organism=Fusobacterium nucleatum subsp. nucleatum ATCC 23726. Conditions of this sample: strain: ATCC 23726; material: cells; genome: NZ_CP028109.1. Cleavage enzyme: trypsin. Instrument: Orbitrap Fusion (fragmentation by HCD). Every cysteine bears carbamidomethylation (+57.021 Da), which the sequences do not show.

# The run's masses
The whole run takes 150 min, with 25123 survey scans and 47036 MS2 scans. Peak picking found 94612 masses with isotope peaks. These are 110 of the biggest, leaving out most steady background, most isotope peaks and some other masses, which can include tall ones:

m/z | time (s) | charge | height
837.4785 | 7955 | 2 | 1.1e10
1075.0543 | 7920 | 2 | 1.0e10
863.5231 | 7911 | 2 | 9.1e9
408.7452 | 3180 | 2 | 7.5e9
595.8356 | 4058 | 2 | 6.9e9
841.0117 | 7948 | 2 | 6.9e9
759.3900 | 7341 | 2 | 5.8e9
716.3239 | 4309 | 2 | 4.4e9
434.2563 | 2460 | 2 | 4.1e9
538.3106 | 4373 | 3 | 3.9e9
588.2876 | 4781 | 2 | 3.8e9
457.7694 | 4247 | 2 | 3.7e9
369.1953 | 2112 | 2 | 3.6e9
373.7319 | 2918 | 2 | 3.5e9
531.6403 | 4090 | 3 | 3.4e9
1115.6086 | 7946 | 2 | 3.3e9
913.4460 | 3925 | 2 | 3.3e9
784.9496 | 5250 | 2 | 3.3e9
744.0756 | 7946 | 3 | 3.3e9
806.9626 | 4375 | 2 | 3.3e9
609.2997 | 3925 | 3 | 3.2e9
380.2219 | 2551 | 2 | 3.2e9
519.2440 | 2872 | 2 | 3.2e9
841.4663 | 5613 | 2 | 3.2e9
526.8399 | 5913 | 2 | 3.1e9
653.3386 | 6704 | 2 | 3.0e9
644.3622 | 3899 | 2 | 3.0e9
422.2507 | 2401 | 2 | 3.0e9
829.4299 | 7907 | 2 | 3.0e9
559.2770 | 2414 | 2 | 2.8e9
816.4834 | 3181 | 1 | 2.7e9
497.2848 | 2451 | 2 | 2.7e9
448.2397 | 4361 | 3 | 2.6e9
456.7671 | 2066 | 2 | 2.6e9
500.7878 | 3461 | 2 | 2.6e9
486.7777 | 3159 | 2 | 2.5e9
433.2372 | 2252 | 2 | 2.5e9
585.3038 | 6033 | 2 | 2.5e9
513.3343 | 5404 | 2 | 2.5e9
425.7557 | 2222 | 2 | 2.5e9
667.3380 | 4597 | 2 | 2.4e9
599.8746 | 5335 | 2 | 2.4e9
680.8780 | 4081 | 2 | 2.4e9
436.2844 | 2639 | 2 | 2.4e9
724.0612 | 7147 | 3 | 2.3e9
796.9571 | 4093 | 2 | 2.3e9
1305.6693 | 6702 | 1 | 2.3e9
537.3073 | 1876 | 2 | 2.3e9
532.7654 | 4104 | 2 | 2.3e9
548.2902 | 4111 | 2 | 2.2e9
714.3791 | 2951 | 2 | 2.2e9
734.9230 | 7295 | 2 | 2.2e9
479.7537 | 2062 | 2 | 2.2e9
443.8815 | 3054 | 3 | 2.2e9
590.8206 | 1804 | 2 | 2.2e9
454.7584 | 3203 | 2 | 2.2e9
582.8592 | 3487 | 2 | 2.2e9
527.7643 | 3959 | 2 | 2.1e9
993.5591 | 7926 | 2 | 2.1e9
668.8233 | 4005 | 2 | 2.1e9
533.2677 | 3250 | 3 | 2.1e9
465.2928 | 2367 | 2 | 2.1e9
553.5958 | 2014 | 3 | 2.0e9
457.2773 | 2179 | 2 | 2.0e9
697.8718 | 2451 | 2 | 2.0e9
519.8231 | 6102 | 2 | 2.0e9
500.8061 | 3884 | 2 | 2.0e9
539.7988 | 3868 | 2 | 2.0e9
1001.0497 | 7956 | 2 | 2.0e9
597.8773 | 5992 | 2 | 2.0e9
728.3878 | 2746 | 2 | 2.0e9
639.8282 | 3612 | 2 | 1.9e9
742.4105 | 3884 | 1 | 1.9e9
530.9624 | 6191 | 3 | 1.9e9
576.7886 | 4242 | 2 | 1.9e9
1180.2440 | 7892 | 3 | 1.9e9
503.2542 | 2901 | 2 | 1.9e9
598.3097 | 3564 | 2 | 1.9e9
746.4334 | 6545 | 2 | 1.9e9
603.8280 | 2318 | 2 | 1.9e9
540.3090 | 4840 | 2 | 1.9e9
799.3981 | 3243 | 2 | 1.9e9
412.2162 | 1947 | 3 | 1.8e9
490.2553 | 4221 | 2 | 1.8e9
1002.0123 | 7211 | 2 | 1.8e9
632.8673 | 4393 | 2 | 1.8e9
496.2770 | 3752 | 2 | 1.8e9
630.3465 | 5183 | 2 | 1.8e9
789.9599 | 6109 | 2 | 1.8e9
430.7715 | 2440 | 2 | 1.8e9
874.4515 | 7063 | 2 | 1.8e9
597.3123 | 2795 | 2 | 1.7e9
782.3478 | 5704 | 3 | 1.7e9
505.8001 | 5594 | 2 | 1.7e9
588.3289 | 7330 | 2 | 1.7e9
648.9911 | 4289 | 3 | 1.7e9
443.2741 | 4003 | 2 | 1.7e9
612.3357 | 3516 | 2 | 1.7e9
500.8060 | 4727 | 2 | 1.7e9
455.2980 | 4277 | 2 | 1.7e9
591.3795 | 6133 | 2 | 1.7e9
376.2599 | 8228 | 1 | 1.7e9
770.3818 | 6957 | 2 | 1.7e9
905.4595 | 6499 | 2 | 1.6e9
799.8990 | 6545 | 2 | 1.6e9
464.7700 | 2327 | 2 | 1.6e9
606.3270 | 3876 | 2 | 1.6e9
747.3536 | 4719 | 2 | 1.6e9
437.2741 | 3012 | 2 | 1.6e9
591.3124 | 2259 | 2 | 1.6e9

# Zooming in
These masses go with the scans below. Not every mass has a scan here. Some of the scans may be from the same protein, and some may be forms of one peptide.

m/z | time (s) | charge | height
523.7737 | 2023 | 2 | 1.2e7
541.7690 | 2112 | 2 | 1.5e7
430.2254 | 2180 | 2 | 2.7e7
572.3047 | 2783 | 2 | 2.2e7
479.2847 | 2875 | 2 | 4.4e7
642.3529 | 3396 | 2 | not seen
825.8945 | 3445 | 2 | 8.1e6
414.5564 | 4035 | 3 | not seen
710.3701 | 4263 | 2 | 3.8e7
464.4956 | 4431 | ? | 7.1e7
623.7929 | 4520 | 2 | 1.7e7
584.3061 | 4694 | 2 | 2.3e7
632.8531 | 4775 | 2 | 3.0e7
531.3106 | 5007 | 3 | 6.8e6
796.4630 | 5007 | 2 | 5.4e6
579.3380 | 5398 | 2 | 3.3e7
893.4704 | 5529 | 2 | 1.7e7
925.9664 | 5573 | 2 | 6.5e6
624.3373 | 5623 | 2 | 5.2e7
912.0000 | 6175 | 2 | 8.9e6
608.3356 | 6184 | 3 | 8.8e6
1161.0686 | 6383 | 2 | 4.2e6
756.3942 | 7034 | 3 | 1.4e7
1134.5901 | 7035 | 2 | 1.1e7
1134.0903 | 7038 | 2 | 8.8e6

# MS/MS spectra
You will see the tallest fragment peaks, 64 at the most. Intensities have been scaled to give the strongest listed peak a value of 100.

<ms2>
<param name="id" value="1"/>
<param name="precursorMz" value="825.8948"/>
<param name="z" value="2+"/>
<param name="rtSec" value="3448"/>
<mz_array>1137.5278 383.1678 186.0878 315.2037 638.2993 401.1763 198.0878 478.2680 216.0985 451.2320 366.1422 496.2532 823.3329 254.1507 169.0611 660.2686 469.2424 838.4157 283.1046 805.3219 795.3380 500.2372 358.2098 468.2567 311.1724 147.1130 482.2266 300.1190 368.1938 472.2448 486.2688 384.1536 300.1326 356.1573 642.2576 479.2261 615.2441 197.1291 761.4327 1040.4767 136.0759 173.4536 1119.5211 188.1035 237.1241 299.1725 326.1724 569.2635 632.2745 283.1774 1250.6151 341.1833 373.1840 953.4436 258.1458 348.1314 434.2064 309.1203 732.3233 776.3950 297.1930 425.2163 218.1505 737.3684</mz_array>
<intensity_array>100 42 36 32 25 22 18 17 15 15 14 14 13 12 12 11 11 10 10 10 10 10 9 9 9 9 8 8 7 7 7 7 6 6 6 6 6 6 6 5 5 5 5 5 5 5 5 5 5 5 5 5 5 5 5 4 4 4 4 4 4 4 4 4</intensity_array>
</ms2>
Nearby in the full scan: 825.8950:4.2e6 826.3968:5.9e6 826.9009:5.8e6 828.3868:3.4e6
Matched peaks: 147.11 (y(1)) | 218.15 (y(2)) | 315.20 (y(3)) | 478.27 (y(4)) | 638.30 (y(5)) | 737.37 (y(6)) | 838.42 (y(7)) | 953.44 (y(8)) | 1040.48 (y(9)) | 1137.53 (y(10)) | 569.26 (y(10)^2+) | 1250.62 (y(11)) | 186.09 (b(2)) | 300.13 (b(3)) | 401.18 (b(4)) | 297.19 (y(3)-18) | 1119.52 (y(10)-18) | 169.06 (b(2)-17) | 283.10 (b(3)-17) | 383.17 (b(4)-18) | 384.15 (b(4)-17) | 496.25 (b(5)-18) | 373.18 (a(4)) | 188.10 (int(NT-28)) | 198.09 (int(NT-18)) | 216.10 (int(NT)) | 300.12 (int(PSD)) | 500.24 (int(PSDTV)) | 660.27 (int(PSDTVC)) | 136.08 (imm(Y))
Candidate: GQNTIPSDTVCYPAK
P(correct): 99%

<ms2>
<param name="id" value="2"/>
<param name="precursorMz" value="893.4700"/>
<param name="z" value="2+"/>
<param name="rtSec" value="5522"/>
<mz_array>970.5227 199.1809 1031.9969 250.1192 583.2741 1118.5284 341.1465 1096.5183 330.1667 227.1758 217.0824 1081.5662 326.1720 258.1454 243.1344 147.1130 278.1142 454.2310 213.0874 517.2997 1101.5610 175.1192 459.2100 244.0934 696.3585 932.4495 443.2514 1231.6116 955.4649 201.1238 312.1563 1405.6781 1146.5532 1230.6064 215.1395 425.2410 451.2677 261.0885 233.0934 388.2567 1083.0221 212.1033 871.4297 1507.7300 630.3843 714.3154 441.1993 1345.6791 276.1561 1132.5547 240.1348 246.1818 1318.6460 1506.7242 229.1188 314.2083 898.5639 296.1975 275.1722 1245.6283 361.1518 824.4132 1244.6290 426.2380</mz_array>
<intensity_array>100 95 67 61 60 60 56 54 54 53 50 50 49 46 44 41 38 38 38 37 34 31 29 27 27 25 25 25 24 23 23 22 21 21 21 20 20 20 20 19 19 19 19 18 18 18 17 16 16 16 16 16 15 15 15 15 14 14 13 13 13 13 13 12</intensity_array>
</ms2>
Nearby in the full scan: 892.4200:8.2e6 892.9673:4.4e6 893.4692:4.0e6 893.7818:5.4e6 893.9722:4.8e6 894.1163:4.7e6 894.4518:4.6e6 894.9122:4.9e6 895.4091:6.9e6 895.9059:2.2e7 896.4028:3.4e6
Matched peaks: 147.11 (y(1)) | 275.17 (y(2)) | 388.26 (y(3)) | 517.30 (y(4)) | 630.38 (y(5)) | 970.52 (y(8)) | 1101.56 (y(9)) | 1230.61 (y(10)) | 227.18 (b(2)) | 314.21 (b(3)) | 443.25 (b(4)) | 258.15 (y(2)-17) | 296.20 (b(3)-18) | 425.24 (b(4)-18) | 199.18 (a(2)) | 312.16 (int(ISE-18)) | 330.17 (int(ISE)) | 341.15 (int(PNE)) | 454.23 (int(PNEI)) | 459.21 (int(SELE)) | 583.27 (int(PNEIE)) | 696.36 (int(PNEIEI))
Candidate: IISELEMPNEIEIQK
P(correct): 99%
Likely also present: NYTSSIYNNFEYIR/2 at m/z 892.42, with 175.12 (y(1)) | 278.11 (b(2)) | 451.27 (y(3)) | 955.46 (y(7)) | 1118.53 (y(8)) | 1231.61 (y(9)) | 1318.65 (y(10)) | 1405.68 (y(11)) | 1506.72 (y(12))

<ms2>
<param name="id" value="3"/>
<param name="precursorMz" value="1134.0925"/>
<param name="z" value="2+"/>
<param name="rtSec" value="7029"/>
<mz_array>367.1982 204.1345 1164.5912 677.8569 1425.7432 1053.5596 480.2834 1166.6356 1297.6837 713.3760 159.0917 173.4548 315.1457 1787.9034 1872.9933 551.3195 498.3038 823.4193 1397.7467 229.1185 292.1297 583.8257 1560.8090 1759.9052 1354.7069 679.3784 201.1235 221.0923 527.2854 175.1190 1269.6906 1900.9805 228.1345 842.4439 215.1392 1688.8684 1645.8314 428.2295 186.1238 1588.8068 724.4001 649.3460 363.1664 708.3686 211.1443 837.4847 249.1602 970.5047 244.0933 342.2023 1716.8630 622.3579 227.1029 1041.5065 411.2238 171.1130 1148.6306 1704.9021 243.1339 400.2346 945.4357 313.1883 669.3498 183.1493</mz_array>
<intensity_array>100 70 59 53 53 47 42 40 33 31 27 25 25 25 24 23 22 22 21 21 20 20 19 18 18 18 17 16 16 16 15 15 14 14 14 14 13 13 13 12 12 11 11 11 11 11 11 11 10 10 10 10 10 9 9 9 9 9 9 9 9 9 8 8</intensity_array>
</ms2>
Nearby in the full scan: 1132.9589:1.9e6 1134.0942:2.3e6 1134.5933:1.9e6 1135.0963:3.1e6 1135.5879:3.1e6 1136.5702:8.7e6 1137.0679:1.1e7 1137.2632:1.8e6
Matched peaks: 204.13 (y(2)) | 367.20 (y(3)) | 480.28 (y(4)) | 551.32 (y(5)) | 622.36 (y(6)) | 679.38 (y(7)) | 842.44 (y(8)) | 970.50 (y(10)) | 229.12 (b(2)) | 342.20 (b(3)) | 498.30 (b(4)) | 724.40 (b(6)) | 837.48 (b(7)) | 1053.56 (b(9)) | 1166.64 (b(10)) | 583.83 (b(10)^2+) | 1297.68 (b(11)) | 649.35 (b(11)^2+) | 1354.71 (b(12)) | 677.86 (b(12)^2+) | 1425.74 (b(13)) | 713.38 (b(13)^2+) | 1588.81 (b(14)) | 1645.83 (b(15)) | 823.42 (b(15)^2+) | 1716.86 (b(16)) | 1787.90 (b(17)) | 1900.98 (b(18)) | 186.12 (y(2)-18) | 1148.63 (b(10)-18) | 669.35 (b(12)-17^2+) | 201.12 (a(2)) | 1269.69 (a(11)) | 1397.75 (a(13)) | 1560.81 (a(14)) | 1688.87 (a(16)) | 1759.91 (a(17)) | 1872.99 (a(18)) | 215.14 (int(EI-28)) | 221.09 (int(YG)) | 227.10 (int(PE)) | 243.13 (int(EI)) | 292.13 (int(GAY)) | 313.19 (int(GAAL)) | 363.17 (int(AYGA))
Candidate: EVLRPEISELMGAYGAALYGK
P(correct): 98%

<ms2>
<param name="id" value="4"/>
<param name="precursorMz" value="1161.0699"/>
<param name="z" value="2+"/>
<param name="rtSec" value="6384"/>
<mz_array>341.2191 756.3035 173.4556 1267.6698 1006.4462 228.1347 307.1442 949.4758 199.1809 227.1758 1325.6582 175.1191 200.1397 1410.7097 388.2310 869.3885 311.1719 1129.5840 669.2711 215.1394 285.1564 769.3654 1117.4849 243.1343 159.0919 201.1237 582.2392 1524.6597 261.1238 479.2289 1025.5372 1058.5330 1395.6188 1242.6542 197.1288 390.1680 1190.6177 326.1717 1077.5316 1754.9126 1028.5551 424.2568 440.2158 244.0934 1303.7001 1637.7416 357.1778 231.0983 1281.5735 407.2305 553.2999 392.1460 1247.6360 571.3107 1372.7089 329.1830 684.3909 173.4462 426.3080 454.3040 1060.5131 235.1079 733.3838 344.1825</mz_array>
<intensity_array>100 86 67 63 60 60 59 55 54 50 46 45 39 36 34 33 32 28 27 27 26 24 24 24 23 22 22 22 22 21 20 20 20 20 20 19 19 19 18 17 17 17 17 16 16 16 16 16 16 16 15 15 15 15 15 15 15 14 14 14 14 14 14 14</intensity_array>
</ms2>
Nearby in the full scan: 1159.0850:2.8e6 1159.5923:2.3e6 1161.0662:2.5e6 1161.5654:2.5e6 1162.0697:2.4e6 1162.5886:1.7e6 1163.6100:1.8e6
Matched peaks: 307.14 (y(2)) | 582.24 (y(5)) | 669.27 (y(6)) | 756.30 (y(7)) | 869.39 (y(8)) | 1006.45 (y(9)) | 1281.57 (y(11)) | 1395.62 (y(12)) | 1524.66 (y(13)) | 1637.74 (y(14)) | 227.18 (b(2)) | 341.22 (b(3)) | 454.30 (b(4)) | 684.39 (b(6)) | 1117.48 (y(10)-17) | 199.18 (a(2)) | 426.31 (a(4)) | 311.17 (int(NLT-18)) | 326.17 (int(LTE-18)) | 329.18 (int(NLT)) | 344.18 (int(LTE)) | 357.18 (int(LEN))
Candidate: LLNLTELENFQHISSSGMCK
P(correct): 99%

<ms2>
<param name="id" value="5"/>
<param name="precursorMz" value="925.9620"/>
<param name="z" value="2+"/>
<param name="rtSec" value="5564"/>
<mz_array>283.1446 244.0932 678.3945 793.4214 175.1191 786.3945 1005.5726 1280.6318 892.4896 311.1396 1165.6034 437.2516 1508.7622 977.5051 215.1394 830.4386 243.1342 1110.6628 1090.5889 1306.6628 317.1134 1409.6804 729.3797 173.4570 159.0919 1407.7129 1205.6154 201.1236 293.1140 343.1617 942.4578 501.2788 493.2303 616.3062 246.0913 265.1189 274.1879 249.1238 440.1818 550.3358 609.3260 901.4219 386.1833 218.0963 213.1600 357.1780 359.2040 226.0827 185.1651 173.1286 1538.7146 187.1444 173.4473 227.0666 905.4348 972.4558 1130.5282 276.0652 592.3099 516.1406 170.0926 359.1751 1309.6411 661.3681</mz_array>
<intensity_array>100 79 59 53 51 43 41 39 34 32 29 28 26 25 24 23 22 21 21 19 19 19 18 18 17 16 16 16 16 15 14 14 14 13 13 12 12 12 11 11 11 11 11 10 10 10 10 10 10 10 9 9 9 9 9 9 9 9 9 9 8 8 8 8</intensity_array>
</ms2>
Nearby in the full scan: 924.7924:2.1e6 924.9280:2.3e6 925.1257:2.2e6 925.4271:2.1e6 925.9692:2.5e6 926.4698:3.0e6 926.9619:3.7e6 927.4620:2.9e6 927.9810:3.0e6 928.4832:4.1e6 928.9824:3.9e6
Matched peaks: 175.12 (y(1)) | 359.20 (y(3)) | 616.31 (y(5)) | 830.44 (y(7)) | 977.51 (y(8)) | 1090.59 (y(9)) | 1205.62 (y(10)) | 1306.66 (y(11)) | 1407.71 (y(12)) | 1508.76 (y(13)) | 244.09 (b(2)) | 343.16 (b(3)) | 226.08 (b(2)-18) | 227.07 (b(2)-17)
Candidate: DQVTTTDLFTLQESPR
P(correct): 99%

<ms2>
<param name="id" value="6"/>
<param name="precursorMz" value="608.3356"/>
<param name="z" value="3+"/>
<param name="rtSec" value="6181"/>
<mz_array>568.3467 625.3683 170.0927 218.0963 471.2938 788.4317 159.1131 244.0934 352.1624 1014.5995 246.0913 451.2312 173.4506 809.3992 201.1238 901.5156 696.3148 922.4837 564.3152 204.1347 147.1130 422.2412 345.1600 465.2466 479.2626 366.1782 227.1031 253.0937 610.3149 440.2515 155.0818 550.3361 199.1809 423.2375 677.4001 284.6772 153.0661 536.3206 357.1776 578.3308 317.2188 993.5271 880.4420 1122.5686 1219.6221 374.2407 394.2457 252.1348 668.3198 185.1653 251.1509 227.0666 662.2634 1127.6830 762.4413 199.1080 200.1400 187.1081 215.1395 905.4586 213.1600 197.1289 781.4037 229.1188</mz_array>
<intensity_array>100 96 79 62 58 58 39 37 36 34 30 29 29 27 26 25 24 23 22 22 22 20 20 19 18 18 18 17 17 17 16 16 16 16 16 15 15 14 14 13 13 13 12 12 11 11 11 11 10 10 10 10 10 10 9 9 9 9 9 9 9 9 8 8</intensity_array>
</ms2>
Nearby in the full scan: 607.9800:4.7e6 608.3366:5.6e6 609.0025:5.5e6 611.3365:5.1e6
Matched peaks: 147.11 (y(1)) | 204.13 (y(2)) | 317.22 (y(3)) | 159.11 (y(3)^2+) | 374.24 (y(4)) | 471.29 (y(5)) | 568.35 (y(6)) | 284.68 (y(6)^2+) | 625.37 (y(7)) | 788.43 (y(8)) | 901.52 (y(9)) | 1014.60 (y(10)) | 1127.68 (y(11)) | 246.09 (b(2)) | 345.16 (b(3)) | 696.31 (b(6)) | 809.40 (b(7)) | 922.48 (b(8)) | 187.11 (y(2)-17) | 905.46 (b(8)-17) | 218.10 (a(2)) | 668.32 (a(6)) | 781.40 (a(7)) | 155.08 (int(GP)) | 251.15 (int(HI)) | 252.13 (int(GPP)) | 253.09 (int(DH)) | 352.16 (int(VDH)) | 366.18 (int(DHI)) | 422.24 (int(PPGLG)) | 451.23 (int(VVDH)) | 465.25 (int(VDHI)) | 479.26 (int(DHIL))
Candidate: NMVVDHILLYGPPGLGK
P(correct): 99%

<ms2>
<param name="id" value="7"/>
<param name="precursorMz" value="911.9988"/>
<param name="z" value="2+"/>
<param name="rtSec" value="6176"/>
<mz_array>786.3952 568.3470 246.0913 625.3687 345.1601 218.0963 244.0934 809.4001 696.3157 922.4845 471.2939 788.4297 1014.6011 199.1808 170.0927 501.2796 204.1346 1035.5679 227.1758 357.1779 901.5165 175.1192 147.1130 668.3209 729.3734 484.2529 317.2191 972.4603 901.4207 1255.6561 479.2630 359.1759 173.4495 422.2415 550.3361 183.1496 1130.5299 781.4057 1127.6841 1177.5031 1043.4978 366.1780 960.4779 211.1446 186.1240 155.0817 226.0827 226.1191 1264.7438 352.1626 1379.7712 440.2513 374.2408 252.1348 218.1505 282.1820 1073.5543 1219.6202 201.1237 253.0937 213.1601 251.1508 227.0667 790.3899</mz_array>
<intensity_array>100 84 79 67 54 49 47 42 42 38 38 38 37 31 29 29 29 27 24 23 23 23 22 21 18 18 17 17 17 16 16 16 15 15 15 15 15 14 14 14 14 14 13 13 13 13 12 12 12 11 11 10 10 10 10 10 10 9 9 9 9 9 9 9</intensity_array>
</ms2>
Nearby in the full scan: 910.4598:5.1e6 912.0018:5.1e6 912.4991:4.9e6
Same neutral mass as scan 6, in a different charge state and at about the same time. Shared peaks include that scan's y(4), y(5), y(6), y(7), y(8), y(9), y(10) and y(11).
Matched peaks: 147.11 (y(1)) | 204.13 (y(2)) | 317.22 (y(3)) | 374.24 (y(4)) | 471.29 (y(5)) | 568.35 (y(6)) | 625.37 (y(7)) | 788.43 (y(8)) | 901.52 (y(9)) | 1014.60 (y(10)) | 1127.68 (y(11)) | 1264.74 (y(12)) | 1379.77 (y(13)) | 246.09 (b(2)) | 345.16 (b(3)) | 696.32 (b(6)) | 809.40 (b(7)) | 922.48 (b(8)) | 1035.57 (b(9)) | 1255.66 (b(11)) | 186.12 (y(2)-18) | 218.10 (a(2)) | 668.32 (a(6)) | 781.41 (a(7)) | 155.08 (int(GP)) | 199.18 (int(IL-28)) | 227.18 (int(IL)) | 251.15 (int(HI)) | 252.13 (int(GPP)) | 253.09 (int(DH)) | 352.16 (int(VDH)) | 366.18 (int(DHI)) | 422.24 (int(PPGLG)) | 479.26 (int(DHIL))
Candidate: NMVVDHILLYGPPGLGK
P(correct): 99%

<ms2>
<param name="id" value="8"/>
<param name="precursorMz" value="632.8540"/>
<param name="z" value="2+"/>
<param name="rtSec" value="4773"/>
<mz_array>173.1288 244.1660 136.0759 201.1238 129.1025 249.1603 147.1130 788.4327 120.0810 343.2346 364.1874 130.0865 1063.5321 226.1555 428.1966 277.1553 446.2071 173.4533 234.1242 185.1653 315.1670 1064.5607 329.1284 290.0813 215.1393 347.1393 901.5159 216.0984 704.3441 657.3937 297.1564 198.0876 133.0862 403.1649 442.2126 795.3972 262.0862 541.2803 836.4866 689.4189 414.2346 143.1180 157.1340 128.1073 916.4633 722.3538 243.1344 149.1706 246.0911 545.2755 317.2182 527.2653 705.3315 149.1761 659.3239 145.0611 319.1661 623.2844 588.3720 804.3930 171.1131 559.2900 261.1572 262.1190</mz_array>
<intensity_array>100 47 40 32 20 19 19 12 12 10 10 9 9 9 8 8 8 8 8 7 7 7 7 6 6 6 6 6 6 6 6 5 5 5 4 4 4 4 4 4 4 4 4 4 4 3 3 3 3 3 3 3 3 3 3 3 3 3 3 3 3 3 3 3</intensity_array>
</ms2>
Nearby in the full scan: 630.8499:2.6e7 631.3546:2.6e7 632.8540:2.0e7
Matched peaks: 147.11 (y(1)) | 244.17 (y(2)) | 343.23 (y(3)) | 657.39 (y(6)) | 788.43 (y(7)) | 901.52 (y(8)) | 201.12 (b(2)) | 364.19 (b(3)) | 722.35 (b(6)) | 129.10 (y(1)-18) | 130.09 (y(1)-17) | 226.16 (y(2)-18) | 704.34 (b(6)-18) | 705.33 (b(6)-17) | 173.13 (a(2)) | 198.09 (int(NT-18)) | 216.10 (int(NT)) | 246.09 (int(MN)) | 249.16 (int(YL-28)) | 277.16 (int(YL)) | 297.16 (int(NTV-18)) | 315.17 (int(NTV)) | 329.13 (int(MNT-18)) | 347.14 (int(MNT)) | 414.23 (int(NTVV)) | 446.21 (int(MNTV)) | 136.08 (imm(Y))
Candidate: TVYLMNTVVPK
P(correct): 99%

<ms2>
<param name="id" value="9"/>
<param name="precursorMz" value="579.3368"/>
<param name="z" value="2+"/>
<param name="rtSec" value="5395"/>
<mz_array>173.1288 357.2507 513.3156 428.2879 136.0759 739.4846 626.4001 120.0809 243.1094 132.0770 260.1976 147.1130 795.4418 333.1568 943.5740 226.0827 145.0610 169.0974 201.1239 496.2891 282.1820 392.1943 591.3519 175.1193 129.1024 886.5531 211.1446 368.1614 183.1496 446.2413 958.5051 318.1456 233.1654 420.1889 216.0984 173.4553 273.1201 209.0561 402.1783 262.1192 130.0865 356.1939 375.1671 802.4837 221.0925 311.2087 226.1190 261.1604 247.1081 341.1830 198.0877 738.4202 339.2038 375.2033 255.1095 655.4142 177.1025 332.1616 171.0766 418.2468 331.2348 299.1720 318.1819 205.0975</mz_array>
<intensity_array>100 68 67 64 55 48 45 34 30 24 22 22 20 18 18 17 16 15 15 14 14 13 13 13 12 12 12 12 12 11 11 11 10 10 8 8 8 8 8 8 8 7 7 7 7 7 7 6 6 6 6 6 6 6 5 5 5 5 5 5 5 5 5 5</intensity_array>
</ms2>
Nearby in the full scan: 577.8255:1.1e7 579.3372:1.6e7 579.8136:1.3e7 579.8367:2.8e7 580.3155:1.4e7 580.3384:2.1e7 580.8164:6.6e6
Matched peaks: 147.11 (y(1)) | 260.20 (y(2)) | 357.25 (y(3)) | 655.41 (y(6)) | 802.48 (y(7)) | 243.11 (b(2)) | 356.19 (b(3)) | 129.10 (y(1)-18) | 130.09 (y(1)-17) | 226.08 (b(2)-17) | 282.18 (int(AIP)) | 299.17 (int(NAI)) | 333.16 (int(FNA)) | 375.20 (int(LFN)) | 446.24 (int(LFNA)) | 120.08 (imm(F))
Candidate: NQLFNAIPLK
P(correct): 98%
Likely also present: SIYGFYPALK/2 at m/z 579.81, with 201.12 (b(2)) | 331.23 (y(3)) | 428.29 (y(4)) | 591.35 (y(5)) | 738.42 (y(6)) | 795.44 (y(7)) | 958.51 (y(8))

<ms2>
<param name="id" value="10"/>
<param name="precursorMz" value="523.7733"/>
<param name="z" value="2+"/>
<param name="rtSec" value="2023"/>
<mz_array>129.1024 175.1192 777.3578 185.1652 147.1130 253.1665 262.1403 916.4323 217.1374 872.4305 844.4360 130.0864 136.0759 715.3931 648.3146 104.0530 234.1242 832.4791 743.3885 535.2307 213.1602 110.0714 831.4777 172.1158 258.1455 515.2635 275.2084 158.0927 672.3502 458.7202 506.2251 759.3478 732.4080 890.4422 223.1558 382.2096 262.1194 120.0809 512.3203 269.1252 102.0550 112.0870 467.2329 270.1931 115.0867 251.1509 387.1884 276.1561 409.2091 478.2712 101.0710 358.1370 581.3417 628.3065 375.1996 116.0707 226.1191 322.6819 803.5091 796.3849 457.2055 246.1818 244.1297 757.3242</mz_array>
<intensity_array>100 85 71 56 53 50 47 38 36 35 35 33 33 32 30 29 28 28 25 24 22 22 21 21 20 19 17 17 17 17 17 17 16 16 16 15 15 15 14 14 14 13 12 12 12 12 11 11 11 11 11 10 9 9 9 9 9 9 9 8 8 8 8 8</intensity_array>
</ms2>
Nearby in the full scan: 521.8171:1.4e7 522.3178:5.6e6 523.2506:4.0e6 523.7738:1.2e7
Matched peaks: 175.12 (y(1)) | 375.20 (y(3)) | 535.23 (y(4)) | 648.31 (y(5)) | 777.36 (y(6)) | 467.23 (y(7)^2+) | 270.19 (b(2)) | 512.32 (b(4)) | 672.35 (b(5)) | 743.39 (b(6)) | 872.43 (b(7)) | 158.09 (y(1)-17) | 759.35 (y(6)-18) | 916.43 (y(7)-17) | 458.72 (y(7)-17^2+) | 253.17 (b(2)-17) | 382.21 (b(3)-17) | 715.39 (a(6)) | 844.44 (a(7)) | 515.26 (parent-17^2+) | 102.06 (imm(E)) | 112.09 (imm(R-17))
Candidate: IRELCAER
P(correct): 99%

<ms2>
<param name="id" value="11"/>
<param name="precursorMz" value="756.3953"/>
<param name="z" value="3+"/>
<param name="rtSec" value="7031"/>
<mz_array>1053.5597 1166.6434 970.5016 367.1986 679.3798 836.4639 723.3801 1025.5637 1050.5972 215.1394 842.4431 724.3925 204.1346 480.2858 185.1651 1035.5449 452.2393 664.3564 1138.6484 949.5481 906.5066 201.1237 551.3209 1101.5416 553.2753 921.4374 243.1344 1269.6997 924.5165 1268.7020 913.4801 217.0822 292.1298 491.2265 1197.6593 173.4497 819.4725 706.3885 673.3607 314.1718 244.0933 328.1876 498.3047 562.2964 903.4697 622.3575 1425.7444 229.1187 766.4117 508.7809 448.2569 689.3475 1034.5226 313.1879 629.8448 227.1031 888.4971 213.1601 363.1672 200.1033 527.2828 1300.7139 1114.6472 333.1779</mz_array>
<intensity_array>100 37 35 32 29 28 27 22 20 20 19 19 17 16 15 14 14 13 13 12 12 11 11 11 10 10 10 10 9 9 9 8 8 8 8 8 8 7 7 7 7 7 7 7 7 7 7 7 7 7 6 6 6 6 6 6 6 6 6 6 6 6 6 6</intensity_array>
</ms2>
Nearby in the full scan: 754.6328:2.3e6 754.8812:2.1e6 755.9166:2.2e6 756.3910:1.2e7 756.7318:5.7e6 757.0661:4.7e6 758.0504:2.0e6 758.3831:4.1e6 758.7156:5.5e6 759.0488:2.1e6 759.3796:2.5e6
The same neutral mass as scan 3, at another charge and at about the same time. The peaks in common include scan 3's y(2), y(3), y(4), y(5), y(6), y(7), y(8) and y(10).
Matched peaks: 204.13 (y(2)) | 367.20 (y(3)) | 480.29 (y(4)) | 551.32 (y(5)) | 622.36 (y(6)) | 679.38 (y(7)) | 842.44 (y(8)) | 913.48 (y(9)) | 970.50 (y(10)) | 1101.54 (y(11)) | 229.12 (b(2)) | 498.30 (b(4)) | 924.52 (b(8)) | 1053.56 (b(9)) | 527.28 (b(9)^2+) | 1166.64 (b(10)) | 1425.74 (b(13)) | 706.39 (b(6)-18) | 819.47 (b(7)-18) | 906.51 (b(8)-18) | 1035.54 (b(9)-18) | 201.12 (a(2)) | 1025.56 (a(9)) | 1138.65 (a(10)) | 185.17 (int(VL-28)) | 200.10 (int(GAA)) | 213.16 (int(VL)) | 215.14 (int(EI-28)) | 217.08 (int(SE)) | 227.10 (int(PE)) | 243.13 (int(EI)) | 292.13 (int(GAY)) | 313.19 (int(GAAL)) | 363.17 (int(AYGA))
Candidate: EVLRPEISELMGAYGAALYGK
P(correct): 99%

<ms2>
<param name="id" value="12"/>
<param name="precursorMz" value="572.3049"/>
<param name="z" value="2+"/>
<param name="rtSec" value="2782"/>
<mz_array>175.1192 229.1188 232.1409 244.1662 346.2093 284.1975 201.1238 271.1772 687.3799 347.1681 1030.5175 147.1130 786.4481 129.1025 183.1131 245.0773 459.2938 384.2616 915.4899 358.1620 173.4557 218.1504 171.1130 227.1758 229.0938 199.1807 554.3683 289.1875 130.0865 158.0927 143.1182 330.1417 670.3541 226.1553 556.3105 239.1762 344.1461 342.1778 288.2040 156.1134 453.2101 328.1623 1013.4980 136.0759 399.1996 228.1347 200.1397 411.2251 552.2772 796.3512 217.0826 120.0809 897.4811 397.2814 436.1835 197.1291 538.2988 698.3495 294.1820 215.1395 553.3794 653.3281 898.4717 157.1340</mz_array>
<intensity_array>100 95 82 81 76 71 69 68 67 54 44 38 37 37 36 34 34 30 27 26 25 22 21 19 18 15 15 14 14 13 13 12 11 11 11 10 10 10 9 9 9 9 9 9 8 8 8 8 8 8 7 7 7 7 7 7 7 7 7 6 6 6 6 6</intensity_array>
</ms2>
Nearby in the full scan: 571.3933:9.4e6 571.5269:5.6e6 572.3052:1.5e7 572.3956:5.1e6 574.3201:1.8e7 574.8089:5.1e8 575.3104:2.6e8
Matched peaks: 147.11 (y(1)) | 218.15 (y(2)) | 289.19 (y(3)) | 346.21 (y(4)) | 459.29 (y(5)) | 687.38 (y(7)) | 786.45 (y(8)) | 915.49 (y(9)) | 1030.52 (y(10)) | 229.12 (b(2)) | 358.16 (b(3)) | 129.10 (y(1)-18) | 130.09 (y(1)-17) | 200.14 (y(2)-18) | 271.18 (y(3)-18) | 556.31 (y(6)-17) | 670.35 (y(7)-17) | 897.48 (y(9)-18) | 898.47 (y(9)-17) | 1013.50 (y(10)-17) | 201.12 (a(2)) | 328.16 (int(VNN)) | 342.18 (int(NNL)) | 344.15 (int(DEV)) | 399.20 (int(NNLG))
Candidate: IDEVNNLGAAK
P(correct): 99%

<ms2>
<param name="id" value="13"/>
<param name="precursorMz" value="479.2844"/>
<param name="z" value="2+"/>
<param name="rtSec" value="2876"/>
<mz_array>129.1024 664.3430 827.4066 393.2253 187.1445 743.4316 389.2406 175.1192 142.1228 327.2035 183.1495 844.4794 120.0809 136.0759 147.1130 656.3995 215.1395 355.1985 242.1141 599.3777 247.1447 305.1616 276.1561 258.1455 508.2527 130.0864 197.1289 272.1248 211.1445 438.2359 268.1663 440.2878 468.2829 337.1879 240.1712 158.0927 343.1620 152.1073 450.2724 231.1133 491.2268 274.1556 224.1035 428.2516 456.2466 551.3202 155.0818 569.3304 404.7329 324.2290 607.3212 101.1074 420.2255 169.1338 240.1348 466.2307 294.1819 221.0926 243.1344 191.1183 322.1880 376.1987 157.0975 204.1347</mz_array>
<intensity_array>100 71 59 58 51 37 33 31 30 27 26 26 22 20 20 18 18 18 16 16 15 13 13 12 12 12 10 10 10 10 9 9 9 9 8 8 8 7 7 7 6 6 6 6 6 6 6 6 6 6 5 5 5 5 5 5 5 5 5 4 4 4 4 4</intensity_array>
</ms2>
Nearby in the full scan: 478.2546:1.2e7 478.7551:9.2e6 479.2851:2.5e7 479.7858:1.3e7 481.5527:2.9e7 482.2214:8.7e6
Matched peaks: 147.11 (y(1)) | 276.16 (y(2)) | 389.24 (y(3)) | 599.38 (y(5)) | 656.40 (y(6)) | 743.43 (y(7)) | 844.48 (y(8)) | 215.14 (b(2)) | 456.25 (b(5)) | 569.33 (b(6)) | 129.10 (y(1)-18) | 130.09 (y(1)-17) | 258.15 (y(2)-18) | 197.13 (b(2)-18) | 438.24 (b(5)-18) | 551.32 (b(6)-18) | 187.14 (a(2)) | 428.25 (a(5)) | 224.10 (int(SGP-18)) | 242.11 (int(SGP)) | 268.17 (int(GPI)) | 324.23 (int(PIL)) | 343.16 (int(TSGP)) | 355.20 (int(SGPI)) | 101.11 (imm(K))
Candidate: ITSGPILEK
P(correct): 99%
Likely also present: KYGVDAFR/2 at m/z 478.25, with 175.12 (y(1)) | 322.19 (y(2)) | 393.23 (y(3)) | 508.25 (y(4)) | 607.32 (y(5)) | 664.34 (y(6)) | 827.41 (y(7))

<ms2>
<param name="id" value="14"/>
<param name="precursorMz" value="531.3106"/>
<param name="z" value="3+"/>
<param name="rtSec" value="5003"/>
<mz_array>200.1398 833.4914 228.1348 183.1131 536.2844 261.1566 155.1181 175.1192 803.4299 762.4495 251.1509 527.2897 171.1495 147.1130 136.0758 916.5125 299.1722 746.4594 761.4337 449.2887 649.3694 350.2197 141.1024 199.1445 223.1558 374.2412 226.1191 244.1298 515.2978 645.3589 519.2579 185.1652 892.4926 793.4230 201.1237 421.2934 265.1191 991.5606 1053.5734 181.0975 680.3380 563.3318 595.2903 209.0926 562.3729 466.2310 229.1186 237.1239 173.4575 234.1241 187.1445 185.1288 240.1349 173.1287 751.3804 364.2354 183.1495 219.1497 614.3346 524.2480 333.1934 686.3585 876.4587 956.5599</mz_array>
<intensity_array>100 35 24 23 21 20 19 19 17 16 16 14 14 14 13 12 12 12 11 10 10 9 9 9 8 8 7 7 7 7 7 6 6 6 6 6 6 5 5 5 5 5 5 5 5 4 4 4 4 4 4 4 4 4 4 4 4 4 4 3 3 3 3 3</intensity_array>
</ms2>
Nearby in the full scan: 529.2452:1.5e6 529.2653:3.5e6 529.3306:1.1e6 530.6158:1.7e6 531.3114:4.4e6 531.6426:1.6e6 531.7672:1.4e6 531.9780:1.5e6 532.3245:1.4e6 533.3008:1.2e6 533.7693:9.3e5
Matched peaks: 147.11 (y(1)) | 261.16 (y(2)) | 374.24 (y(3)) | 645.36 (y(6)) | 803.43 (y(8)) | 916.51 (y(9)) | 1053.57 (y(10)) | 527.29 (y(10)^2+) | 228.13 (b(2)) | 244.13 (y(2)-17) | 200.14 (a(2)) | 350.22 (int(VIH)) | 364.24 (int(IHL)) | 449.29 (int(VVIH))
Candidate: NIVVIHLGTN(+0.98)GVINK
P(correct): 95%

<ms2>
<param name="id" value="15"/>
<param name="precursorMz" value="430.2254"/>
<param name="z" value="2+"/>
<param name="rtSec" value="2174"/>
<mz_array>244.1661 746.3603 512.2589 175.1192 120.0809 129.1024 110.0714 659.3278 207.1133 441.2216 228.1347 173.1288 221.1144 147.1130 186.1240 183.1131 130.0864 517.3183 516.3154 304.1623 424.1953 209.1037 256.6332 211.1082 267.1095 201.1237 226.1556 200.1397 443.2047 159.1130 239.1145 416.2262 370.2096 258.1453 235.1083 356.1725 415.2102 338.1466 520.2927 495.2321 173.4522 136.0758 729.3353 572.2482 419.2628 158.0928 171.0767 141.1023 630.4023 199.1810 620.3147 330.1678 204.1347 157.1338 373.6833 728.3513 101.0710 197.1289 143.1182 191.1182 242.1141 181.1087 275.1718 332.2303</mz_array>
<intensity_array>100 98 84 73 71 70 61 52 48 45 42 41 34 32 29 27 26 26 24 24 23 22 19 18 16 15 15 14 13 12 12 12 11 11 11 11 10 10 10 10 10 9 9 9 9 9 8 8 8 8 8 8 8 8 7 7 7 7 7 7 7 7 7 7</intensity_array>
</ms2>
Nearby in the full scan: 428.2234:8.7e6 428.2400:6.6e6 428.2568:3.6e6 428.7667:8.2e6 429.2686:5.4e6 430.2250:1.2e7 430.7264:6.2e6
Matched peaks: 175.12 (y(1)) | 304.16 (y(2)) | 441.22 (y(3)) | 512.26 (y(4)) | 256.63 (y(4)^2+) | 659.33 (y(5)) | 330.17 (y(5)^2+) | 746.36 (y(6)) | 373.68 (y(6)^2+) | 201.12 (b(2)) | 158.09 (y(1)-17) | 424.20 (y(3)-17) | 495.23 (y(4)-17) | 728.35 (y(6)-18) | 729.34 (y(6)-17) | 183.11 (b(2)-18) | 173.13 (a(2)) | 181.11 (int(AH-28)) | 207.11 (int(SF-28)) | 209.10 (int(AH)) | 235.11 (int(SF)) | 239.11 (int(HE-28)) | 267.11 (int(HE)) | 338.15 (int(AHE)) | 356.17 (int(FAH)) | 443.20 (int(SFAH)) | 110.07 (imm(H)) | 120.08 (imm(F))
Candidate: ISFAHER
P(correct): 99%

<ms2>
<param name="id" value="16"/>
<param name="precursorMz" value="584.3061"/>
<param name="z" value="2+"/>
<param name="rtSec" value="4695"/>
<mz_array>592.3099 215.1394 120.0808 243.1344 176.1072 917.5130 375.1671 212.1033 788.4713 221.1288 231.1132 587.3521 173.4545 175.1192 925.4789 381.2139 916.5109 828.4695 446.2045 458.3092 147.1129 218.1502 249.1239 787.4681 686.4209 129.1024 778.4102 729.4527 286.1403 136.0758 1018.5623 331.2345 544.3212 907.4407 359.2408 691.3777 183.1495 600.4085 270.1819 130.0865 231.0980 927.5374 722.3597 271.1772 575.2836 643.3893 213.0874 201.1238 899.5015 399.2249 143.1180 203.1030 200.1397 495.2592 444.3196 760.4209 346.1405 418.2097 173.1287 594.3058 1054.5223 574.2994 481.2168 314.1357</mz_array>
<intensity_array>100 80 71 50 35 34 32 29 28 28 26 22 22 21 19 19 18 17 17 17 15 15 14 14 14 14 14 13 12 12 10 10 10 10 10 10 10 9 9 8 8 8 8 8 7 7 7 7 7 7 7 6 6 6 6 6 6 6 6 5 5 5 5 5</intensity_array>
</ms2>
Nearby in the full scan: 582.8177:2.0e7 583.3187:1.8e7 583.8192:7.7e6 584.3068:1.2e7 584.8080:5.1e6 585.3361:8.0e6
Matched peaks: 147.11 (y(1)) | 218.15 (y(2)) | 381.21 (y(3)) | 495.26 (y(4)) | 592.31 (y(5)) | 691.38 (y(6)) | 778.41 (y(7)) | 925.48 (y(8)) | 1054.52 (y(9)) | 243.13 (b(2)) | 129.10 (y(1)-18) | 130.09 (y(1)-17) | 200.14 (y(2)-18) | 201.12 (y(2)-17) | 575.28 (y(5)-17) | 215.14 (a(2)) | 212.10 (int(PN)) | 375.17 (int(PNY)) | 446.20 (int(PNYA)) | 120.08 (imm(F)) | 136.08 (imm(Y))
Candidate: IEFSVPNYAK
P(correct): 99%
Likely also present: FTETVEVALR/2 at m/z 582.82, with 175.12 (y(1)) | 249.12 (b(2)) | 359.24 (y(3)) | 458.31 (y(4)) | 587.35 (y(5)) | 686.42 (y(6)) | 787.47 (y(7)) | 916.51 (y(8))

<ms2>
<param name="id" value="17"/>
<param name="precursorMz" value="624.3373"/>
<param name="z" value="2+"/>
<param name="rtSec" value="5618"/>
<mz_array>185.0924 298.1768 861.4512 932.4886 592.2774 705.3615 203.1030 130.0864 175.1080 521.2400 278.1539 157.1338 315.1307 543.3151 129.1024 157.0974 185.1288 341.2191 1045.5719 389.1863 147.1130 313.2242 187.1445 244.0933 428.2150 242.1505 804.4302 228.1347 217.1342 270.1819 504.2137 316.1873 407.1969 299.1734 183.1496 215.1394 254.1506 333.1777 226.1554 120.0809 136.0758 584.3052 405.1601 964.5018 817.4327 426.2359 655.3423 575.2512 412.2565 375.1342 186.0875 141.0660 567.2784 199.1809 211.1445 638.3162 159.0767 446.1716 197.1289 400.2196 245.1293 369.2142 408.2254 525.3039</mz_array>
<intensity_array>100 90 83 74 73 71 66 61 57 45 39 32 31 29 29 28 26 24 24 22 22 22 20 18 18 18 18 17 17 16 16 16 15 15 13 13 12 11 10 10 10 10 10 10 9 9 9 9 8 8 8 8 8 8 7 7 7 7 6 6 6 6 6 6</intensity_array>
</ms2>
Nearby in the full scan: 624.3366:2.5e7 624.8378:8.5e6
Matched peaks: 147.11 (y(1)) | 278.15 (y(2)) | 407.20 (y(3)) | 521.24 (y(4)) | 592.28 (y(5)) | 705.36 (y(6)) | 804.43 (y(7)) | 861.45 (y(8)) | 932.49 (y(9)) | 1045.57 (y(10)) | 203.10 (b(2)) | 316.19 (b(3)) | 543.32 (b(6)) | 129.10 (y(1)-18) | 130.09 (y(1)-17) | 389.19 (y(3)-18) | 504.21 (y(4)-17) | 575.25 (y(5)-17) | 185.09 (b(2)-18) | 298.18 (b(3)-18) | 369.21 (b(4)-18) | 426.24 (b(5)-18) | 525.30 (b(6)-18) | 175.11 (a(2)) | 157.10 (int(GV)) | 157.13 (int(LA-28)) | 185.13 (int(LA)) | 186.09 (int(AN)) | 187.14 (int(TL-28)) | 197.13 (int(TL-18)) | 215.14 (int(TL)) | 228.13 (int(AGV)) | 242.15 (int(LAG)) | 244.09 (int(NE)) | 270.18 (int(GVI)) | 299.17 (int(IAN)) | 315.13 (int(ANE)) | 341.22 (int(LAGV)) | 375.13 (int(NEM)) | 428.22 (int(IANE)) | 446.17 (int(ANEM))
Candidate: TTLAGVIANEMK
P(correct): 99%

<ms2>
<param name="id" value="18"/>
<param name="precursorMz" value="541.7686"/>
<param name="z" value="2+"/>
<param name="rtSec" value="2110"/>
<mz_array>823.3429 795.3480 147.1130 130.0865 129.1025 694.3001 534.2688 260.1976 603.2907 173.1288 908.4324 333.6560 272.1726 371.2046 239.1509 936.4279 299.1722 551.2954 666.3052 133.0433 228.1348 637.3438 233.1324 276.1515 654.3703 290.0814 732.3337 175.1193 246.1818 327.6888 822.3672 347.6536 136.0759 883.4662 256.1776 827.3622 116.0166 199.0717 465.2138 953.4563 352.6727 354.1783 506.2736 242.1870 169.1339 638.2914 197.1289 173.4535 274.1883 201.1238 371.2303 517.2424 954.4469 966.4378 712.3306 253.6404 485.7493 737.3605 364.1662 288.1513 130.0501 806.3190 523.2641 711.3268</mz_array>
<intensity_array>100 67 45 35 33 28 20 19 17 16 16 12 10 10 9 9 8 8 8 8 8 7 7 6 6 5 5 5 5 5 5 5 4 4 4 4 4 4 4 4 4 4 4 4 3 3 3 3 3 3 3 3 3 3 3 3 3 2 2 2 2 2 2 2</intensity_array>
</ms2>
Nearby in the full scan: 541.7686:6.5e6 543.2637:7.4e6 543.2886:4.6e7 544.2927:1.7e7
Matched peaks: 147.11 (y(1)) | 260.20 (y(2)) | 712.33 (y(5)) | 827.36 (y(6)) | 256.18 (b(2)) | 371.20 (b(3)) | 534.27 (b(4)) | 694.30 (b(5)) | 347.65 (b(5)^2+) | 823.34 (b(6)) | 936.43 (b(7)) | 129.10 (y(1)-18) | 130.09 (y(1)-17) | 242.19 (y(2)-18) | 371.23 (y(3)-18) | 966.44 (y(7)-17) | 239.15 (b(2)-17) | 354.18 (b(3)-17) | 517.24 (b(4)-17) | 806.32 (b(6)-17) | 506.27 (a(4)) | 666.31 (a(5)) | 795.35 (a(6)) | 908.43 (a(7)) | 290.08 (int(CE)) | 133.04 (imm(C(cam))) | 136.08 (imm(Y))
Candidate: VRDYCEIK
P(correct): 99%

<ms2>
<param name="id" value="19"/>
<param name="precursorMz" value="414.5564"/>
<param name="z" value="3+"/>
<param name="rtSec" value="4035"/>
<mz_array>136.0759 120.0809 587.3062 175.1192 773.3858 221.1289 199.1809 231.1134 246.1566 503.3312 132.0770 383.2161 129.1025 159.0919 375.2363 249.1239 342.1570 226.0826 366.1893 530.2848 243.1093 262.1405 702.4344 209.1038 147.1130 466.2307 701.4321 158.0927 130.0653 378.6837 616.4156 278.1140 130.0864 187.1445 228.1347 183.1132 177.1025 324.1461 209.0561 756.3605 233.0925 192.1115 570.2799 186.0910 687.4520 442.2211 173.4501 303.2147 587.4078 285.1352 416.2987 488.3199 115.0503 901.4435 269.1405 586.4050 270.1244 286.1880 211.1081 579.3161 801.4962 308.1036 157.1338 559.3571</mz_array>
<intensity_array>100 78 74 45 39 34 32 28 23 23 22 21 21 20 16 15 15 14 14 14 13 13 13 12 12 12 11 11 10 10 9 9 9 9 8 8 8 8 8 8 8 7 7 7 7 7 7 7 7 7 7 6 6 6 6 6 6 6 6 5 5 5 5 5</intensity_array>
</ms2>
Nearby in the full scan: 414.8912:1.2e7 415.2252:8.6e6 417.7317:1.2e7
Matched peaks: 175.12 (y(1)) | 246.16 (y(2)) | 383.22 (y(3)) | 192.11 (y(3)^2+) | 530.28 (y(4)) | 587.31 (y(5)) | 773.39 (y(6)) | 901.44 (y(7)) | 158.09 (y(1)-17) | 366.19 (y(3)-17) | 570.28 (y(5)-17) | 756.36 (y(6)-17) | 378.68 (y(6)-17^2+) | 199.18 (a(2)) | 209.10 (int(HA)) | 228.13 (int(LN)) | 243.11 (int(NQ)) | 285.14 (int(FH)) | 342.16 (int(GFH)) | 120.08 (imm(F)) | 159.09 (imm(W))
Candidate: ILNQWGFHAR
P(correct): 98%

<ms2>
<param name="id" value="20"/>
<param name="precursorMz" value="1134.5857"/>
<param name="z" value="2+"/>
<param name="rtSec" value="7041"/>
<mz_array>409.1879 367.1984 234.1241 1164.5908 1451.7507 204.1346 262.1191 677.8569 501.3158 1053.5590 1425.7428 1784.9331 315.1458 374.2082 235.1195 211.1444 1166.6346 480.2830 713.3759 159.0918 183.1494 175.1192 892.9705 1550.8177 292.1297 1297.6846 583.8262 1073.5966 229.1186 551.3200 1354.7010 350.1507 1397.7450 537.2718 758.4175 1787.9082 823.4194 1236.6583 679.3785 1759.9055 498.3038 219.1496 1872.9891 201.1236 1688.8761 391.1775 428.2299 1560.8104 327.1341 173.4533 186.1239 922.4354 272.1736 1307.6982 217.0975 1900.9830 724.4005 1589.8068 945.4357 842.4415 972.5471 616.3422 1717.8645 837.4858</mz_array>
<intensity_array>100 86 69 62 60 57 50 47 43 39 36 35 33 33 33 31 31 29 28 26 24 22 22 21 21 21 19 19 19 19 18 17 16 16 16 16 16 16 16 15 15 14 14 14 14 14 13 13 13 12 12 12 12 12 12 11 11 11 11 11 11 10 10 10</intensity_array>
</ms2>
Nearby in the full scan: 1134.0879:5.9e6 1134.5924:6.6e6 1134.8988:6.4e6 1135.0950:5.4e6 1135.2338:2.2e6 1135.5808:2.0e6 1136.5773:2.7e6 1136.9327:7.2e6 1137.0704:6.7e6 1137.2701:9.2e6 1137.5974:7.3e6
Matched peaks: 204.13 (y(2)) | 367.20 (y(3)) | 480.28 (y(4)) | 551.32 (y(5)) | 679.38 (y(7)) | 842.44 (y(8)) | 229.12 (b(2)) | 498.30 (b(4)) | 724.40 (b(6)) | 837.49 (b(7)) | 1053.56 (b(9)) | 1166.63 (b(10)) | 583.83 (b(10)^2+) | 1297.68 (b(11)) | 1354.70 (b(12)) | 677.86 (b(12)^2+) | 1425.74 (b(13)) | 713.38 (b(13)^2+) | 823.42 (b(15)^2+) | 1787.91 (b(17)) | 1900.98 (b(18)) | 186.12 (y(2)-18) | 201.12 (a(2)) | 1397.75 (a(13)) | 1759.91 (a(17)) | 1872.99 (a(18)) | 292.13 (int(GAY))
Candidate: EVLRPEISELMGAYGAALYGK at M+1
P(correct): 95%

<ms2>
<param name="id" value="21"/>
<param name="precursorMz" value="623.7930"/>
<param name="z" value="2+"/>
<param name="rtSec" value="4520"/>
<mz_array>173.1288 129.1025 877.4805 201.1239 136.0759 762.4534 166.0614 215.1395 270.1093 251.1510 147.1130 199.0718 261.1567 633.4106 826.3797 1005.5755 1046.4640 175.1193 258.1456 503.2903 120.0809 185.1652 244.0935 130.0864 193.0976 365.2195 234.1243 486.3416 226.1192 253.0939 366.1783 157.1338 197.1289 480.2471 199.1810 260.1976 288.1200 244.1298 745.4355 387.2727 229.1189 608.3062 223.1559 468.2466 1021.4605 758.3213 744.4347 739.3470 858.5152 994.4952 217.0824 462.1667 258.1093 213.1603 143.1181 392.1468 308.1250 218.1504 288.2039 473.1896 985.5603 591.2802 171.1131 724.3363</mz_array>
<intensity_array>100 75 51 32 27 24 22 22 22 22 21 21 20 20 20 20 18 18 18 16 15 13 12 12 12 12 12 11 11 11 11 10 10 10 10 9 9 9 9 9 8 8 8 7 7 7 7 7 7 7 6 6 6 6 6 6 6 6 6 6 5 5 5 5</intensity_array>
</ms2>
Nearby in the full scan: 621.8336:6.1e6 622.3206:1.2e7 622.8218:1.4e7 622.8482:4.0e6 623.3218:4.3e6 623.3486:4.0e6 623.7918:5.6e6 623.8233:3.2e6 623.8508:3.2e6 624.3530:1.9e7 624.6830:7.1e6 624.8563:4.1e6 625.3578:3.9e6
Matched peaks: 147.11 (y(1)) | 218.15 (y(2)) | 365.22 (y(3)) | 480.25 (y(4)) | 608.31 (y(5)) | 739.35 (y(6)) | 826.38 (y(7)) | 1046.46 (y(9)) | 201.12 (b(2)) | 258.15 (b(3)) | 129.10 (y(1)-18) | 130.09 (y(1)-17) | 591.28 (y(5)-17) | 173.13 (a(2)) | 308.13 (int(GYS)) | 462.17 (int(SMQD)) | 120.08 (imm(F)) | 136.08 (imm(Y))
Candidate: SLGYSMQDFAK
P(correct): 99%
Likely also present: EIKDEFVVLR/2 at m/z 624.35, with 175.12 (y(1)) | 288.20 (y(2)) | 387.27 (y(3)) | 486.34 (y(4)) | 633.41 (y(5)) | 762.45 (y(6)) | 877.48 (y(7)) | 1005.58 (y(8))

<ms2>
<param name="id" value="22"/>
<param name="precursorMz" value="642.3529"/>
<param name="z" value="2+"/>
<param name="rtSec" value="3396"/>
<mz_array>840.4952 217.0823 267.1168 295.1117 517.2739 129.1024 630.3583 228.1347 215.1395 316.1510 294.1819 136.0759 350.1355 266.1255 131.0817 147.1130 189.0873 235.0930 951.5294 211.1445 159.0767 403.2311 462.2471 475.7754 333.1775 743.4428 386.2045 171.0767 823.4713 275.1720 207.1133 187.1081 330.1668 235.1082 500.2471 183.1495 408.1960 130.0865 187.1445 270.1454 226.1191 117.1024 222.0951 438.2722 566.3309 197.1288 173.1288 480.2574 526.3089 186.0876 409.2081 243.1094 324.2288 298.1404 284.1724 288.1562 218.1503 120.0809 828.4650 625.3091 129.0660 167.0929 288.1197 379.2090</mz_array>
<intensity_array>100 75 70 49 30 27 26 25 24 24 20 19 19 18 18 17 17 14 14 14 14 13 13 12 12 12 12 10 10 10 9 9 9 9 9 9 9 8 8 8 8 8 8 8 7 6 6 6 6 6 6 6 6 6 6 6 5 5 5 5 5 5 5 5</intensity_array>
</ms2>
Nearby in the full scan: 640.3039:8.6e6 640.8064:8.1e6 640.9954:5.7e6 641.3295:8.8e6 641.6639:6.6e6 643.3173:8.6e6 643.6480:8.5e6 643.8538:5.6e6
Matched peaks: 147.11 (y(1)) | 218.15 (y(2)) | 275.17 (y(3)) | 403.23 (y(4)) | 517.27 (y(5)) | 630.36 (y(6)) | 743.44 (y(7)) | 840.50 (y(8)) | 217.08 (b(2)) | 316.15 (b(3)) | 129.10 (y(1)-18) | 130.09 (y(1)-17) | 386.20 (y(4)-17) | 500.25 (y(5)-17) | 823.47 (y(8)-17) | 951.53 (y(9)-17) | 298.14 (b(3)-18) | 189.09 (a(2)) | 288.16 (a(3)) | 129.07 (int(GA)) | 183.15 (int(PL-28)) | 186.09 (int(QG)) | 211.14 (int(PL)) | 226.12 (int(QP)) | 228.13 (int(VQ)) | 243.11 (int(NQ)) | 324.23 (int(PLL)) | 438.27 (int(VQPL)) | 566.33 (int(PLLNQ))
Candidate: TDVQPLLNQGAK
P(correct): 99%

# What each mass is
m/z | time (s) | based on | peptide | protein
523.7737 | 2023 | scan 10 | IRELCAER | Putative CoA-substrate-specific enzyme activase (D5RCF8)
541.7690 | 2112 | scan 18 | VRDYCEIK | ruvB
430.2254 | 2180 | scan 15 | ISFAHER | Putative CoA-substrate-specific enzyme activase (D5RCF8)
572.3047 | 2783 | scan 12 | IDEVNNLGAAK | Putative CoA-substrate-specific enzyme activase (D5RCF8)
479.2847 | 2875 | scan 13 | ITSGPILEK | ruvB
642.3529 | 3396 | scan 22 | TDVQPLLNQGAK | Putative CoA-substrate-specific enzyme activase (D5RCF8)
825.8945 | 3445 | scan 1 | GQNTIPSDTVCYPAK | Putative CoA-substrate-specific enzyme activase (D5RCF8)
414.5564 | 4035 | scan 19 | ILNQWGFHAR | Putative CoA-substrate-specific enzyme activase (D5RCF8)
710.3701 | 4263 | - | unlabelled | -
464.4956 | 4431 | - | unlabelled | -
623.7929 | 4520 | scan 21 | SLGYSMQDFAK | Putative CoA-substrate-specific enzyme activase (D5RCF8)
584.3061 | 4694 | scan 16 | IEFSVPNYAK | eutQ
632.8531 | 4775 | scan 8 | TVYLMNTVVPK | Acyltransferase (D5RF56)
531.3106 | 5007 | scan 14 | NIVVIHLGTN(+0.98)GVINK | Acyltransferase (D5RF56)
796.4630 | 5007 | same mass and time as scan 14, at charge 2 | NIVVIHLGTN(+0.98)GVINK | Acyltransferase (D5RF56)
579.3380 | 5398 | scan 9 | NQLFNAIPLK | Putative CoA-substrate-specific enzyme activase (D5RCF8)
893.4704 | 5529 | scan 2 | IISELEMPNEIEIQK | ruvB
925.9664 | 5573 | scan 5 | DQVTTTDLFTLQESPR | eutQ
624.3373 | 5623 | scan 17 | TTLAGVIANEMK | ruvB
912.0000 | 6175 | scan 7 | NMVVDHILLYGPPGLGK | ruvB
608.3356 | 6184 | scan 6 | NMVVDHILLYGPPGLGK | ruvB
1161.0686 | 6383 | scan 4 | LLNLTELENFQHISSSGMCK | Putative CoA-substrate-specific enzyme activase (D5RCF8)
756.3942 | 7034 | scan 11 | EVLRPEISELMGAYGAALYGK | Putative CoA-substrate-specific enzyme activase (D5RCF8)
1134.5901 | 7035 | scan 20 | EVLRPEISELMGAYGAALYGK at M+1 | Putative CoA-substrate-specific enzyme activase (D5RCF8)
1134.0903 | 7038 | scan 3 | EVLRPEISELMGAYGAALYGK | Putative CoA-substrate-specific enzyme activase (D5RCF8)

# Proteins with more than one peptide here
- Scans 1, 3, 4, 9, 10, 11, 12, 15, 19, 20, 21 and 22: 10 peptides of Putative CoA-substrate-specific enzyme activase (HMPREF0397_0893, D5RCF8). These scans cover residues 148-154, 168-179, 362-369, 456-466, 554-574, 583-602, 647-656, 703-717, 891-900 and 950-960 of its 975 residues.
- Scans 2, 6, 7, 13, 17 and 18: 5 peptides of Holliday junction branch migration complex subunit RuvB (ruvB, Q8RE97). These scans cover residues 4-18, 49-77, 82-90 and 227-234 of its 332 residues.
- Scans 5 and 16: 2 peptides of Ethanolamine utilization protein EutQ (eutQ, D5RF27). These scans cover residues 57-72 and 127-136 of its 149 residues.
- Scans 8 and 14: 2 peptides of Acyltransferase (HMPREF0397_1841, D5RF56). These scans cover residues 503-517 and 531-541 of its 604 residues.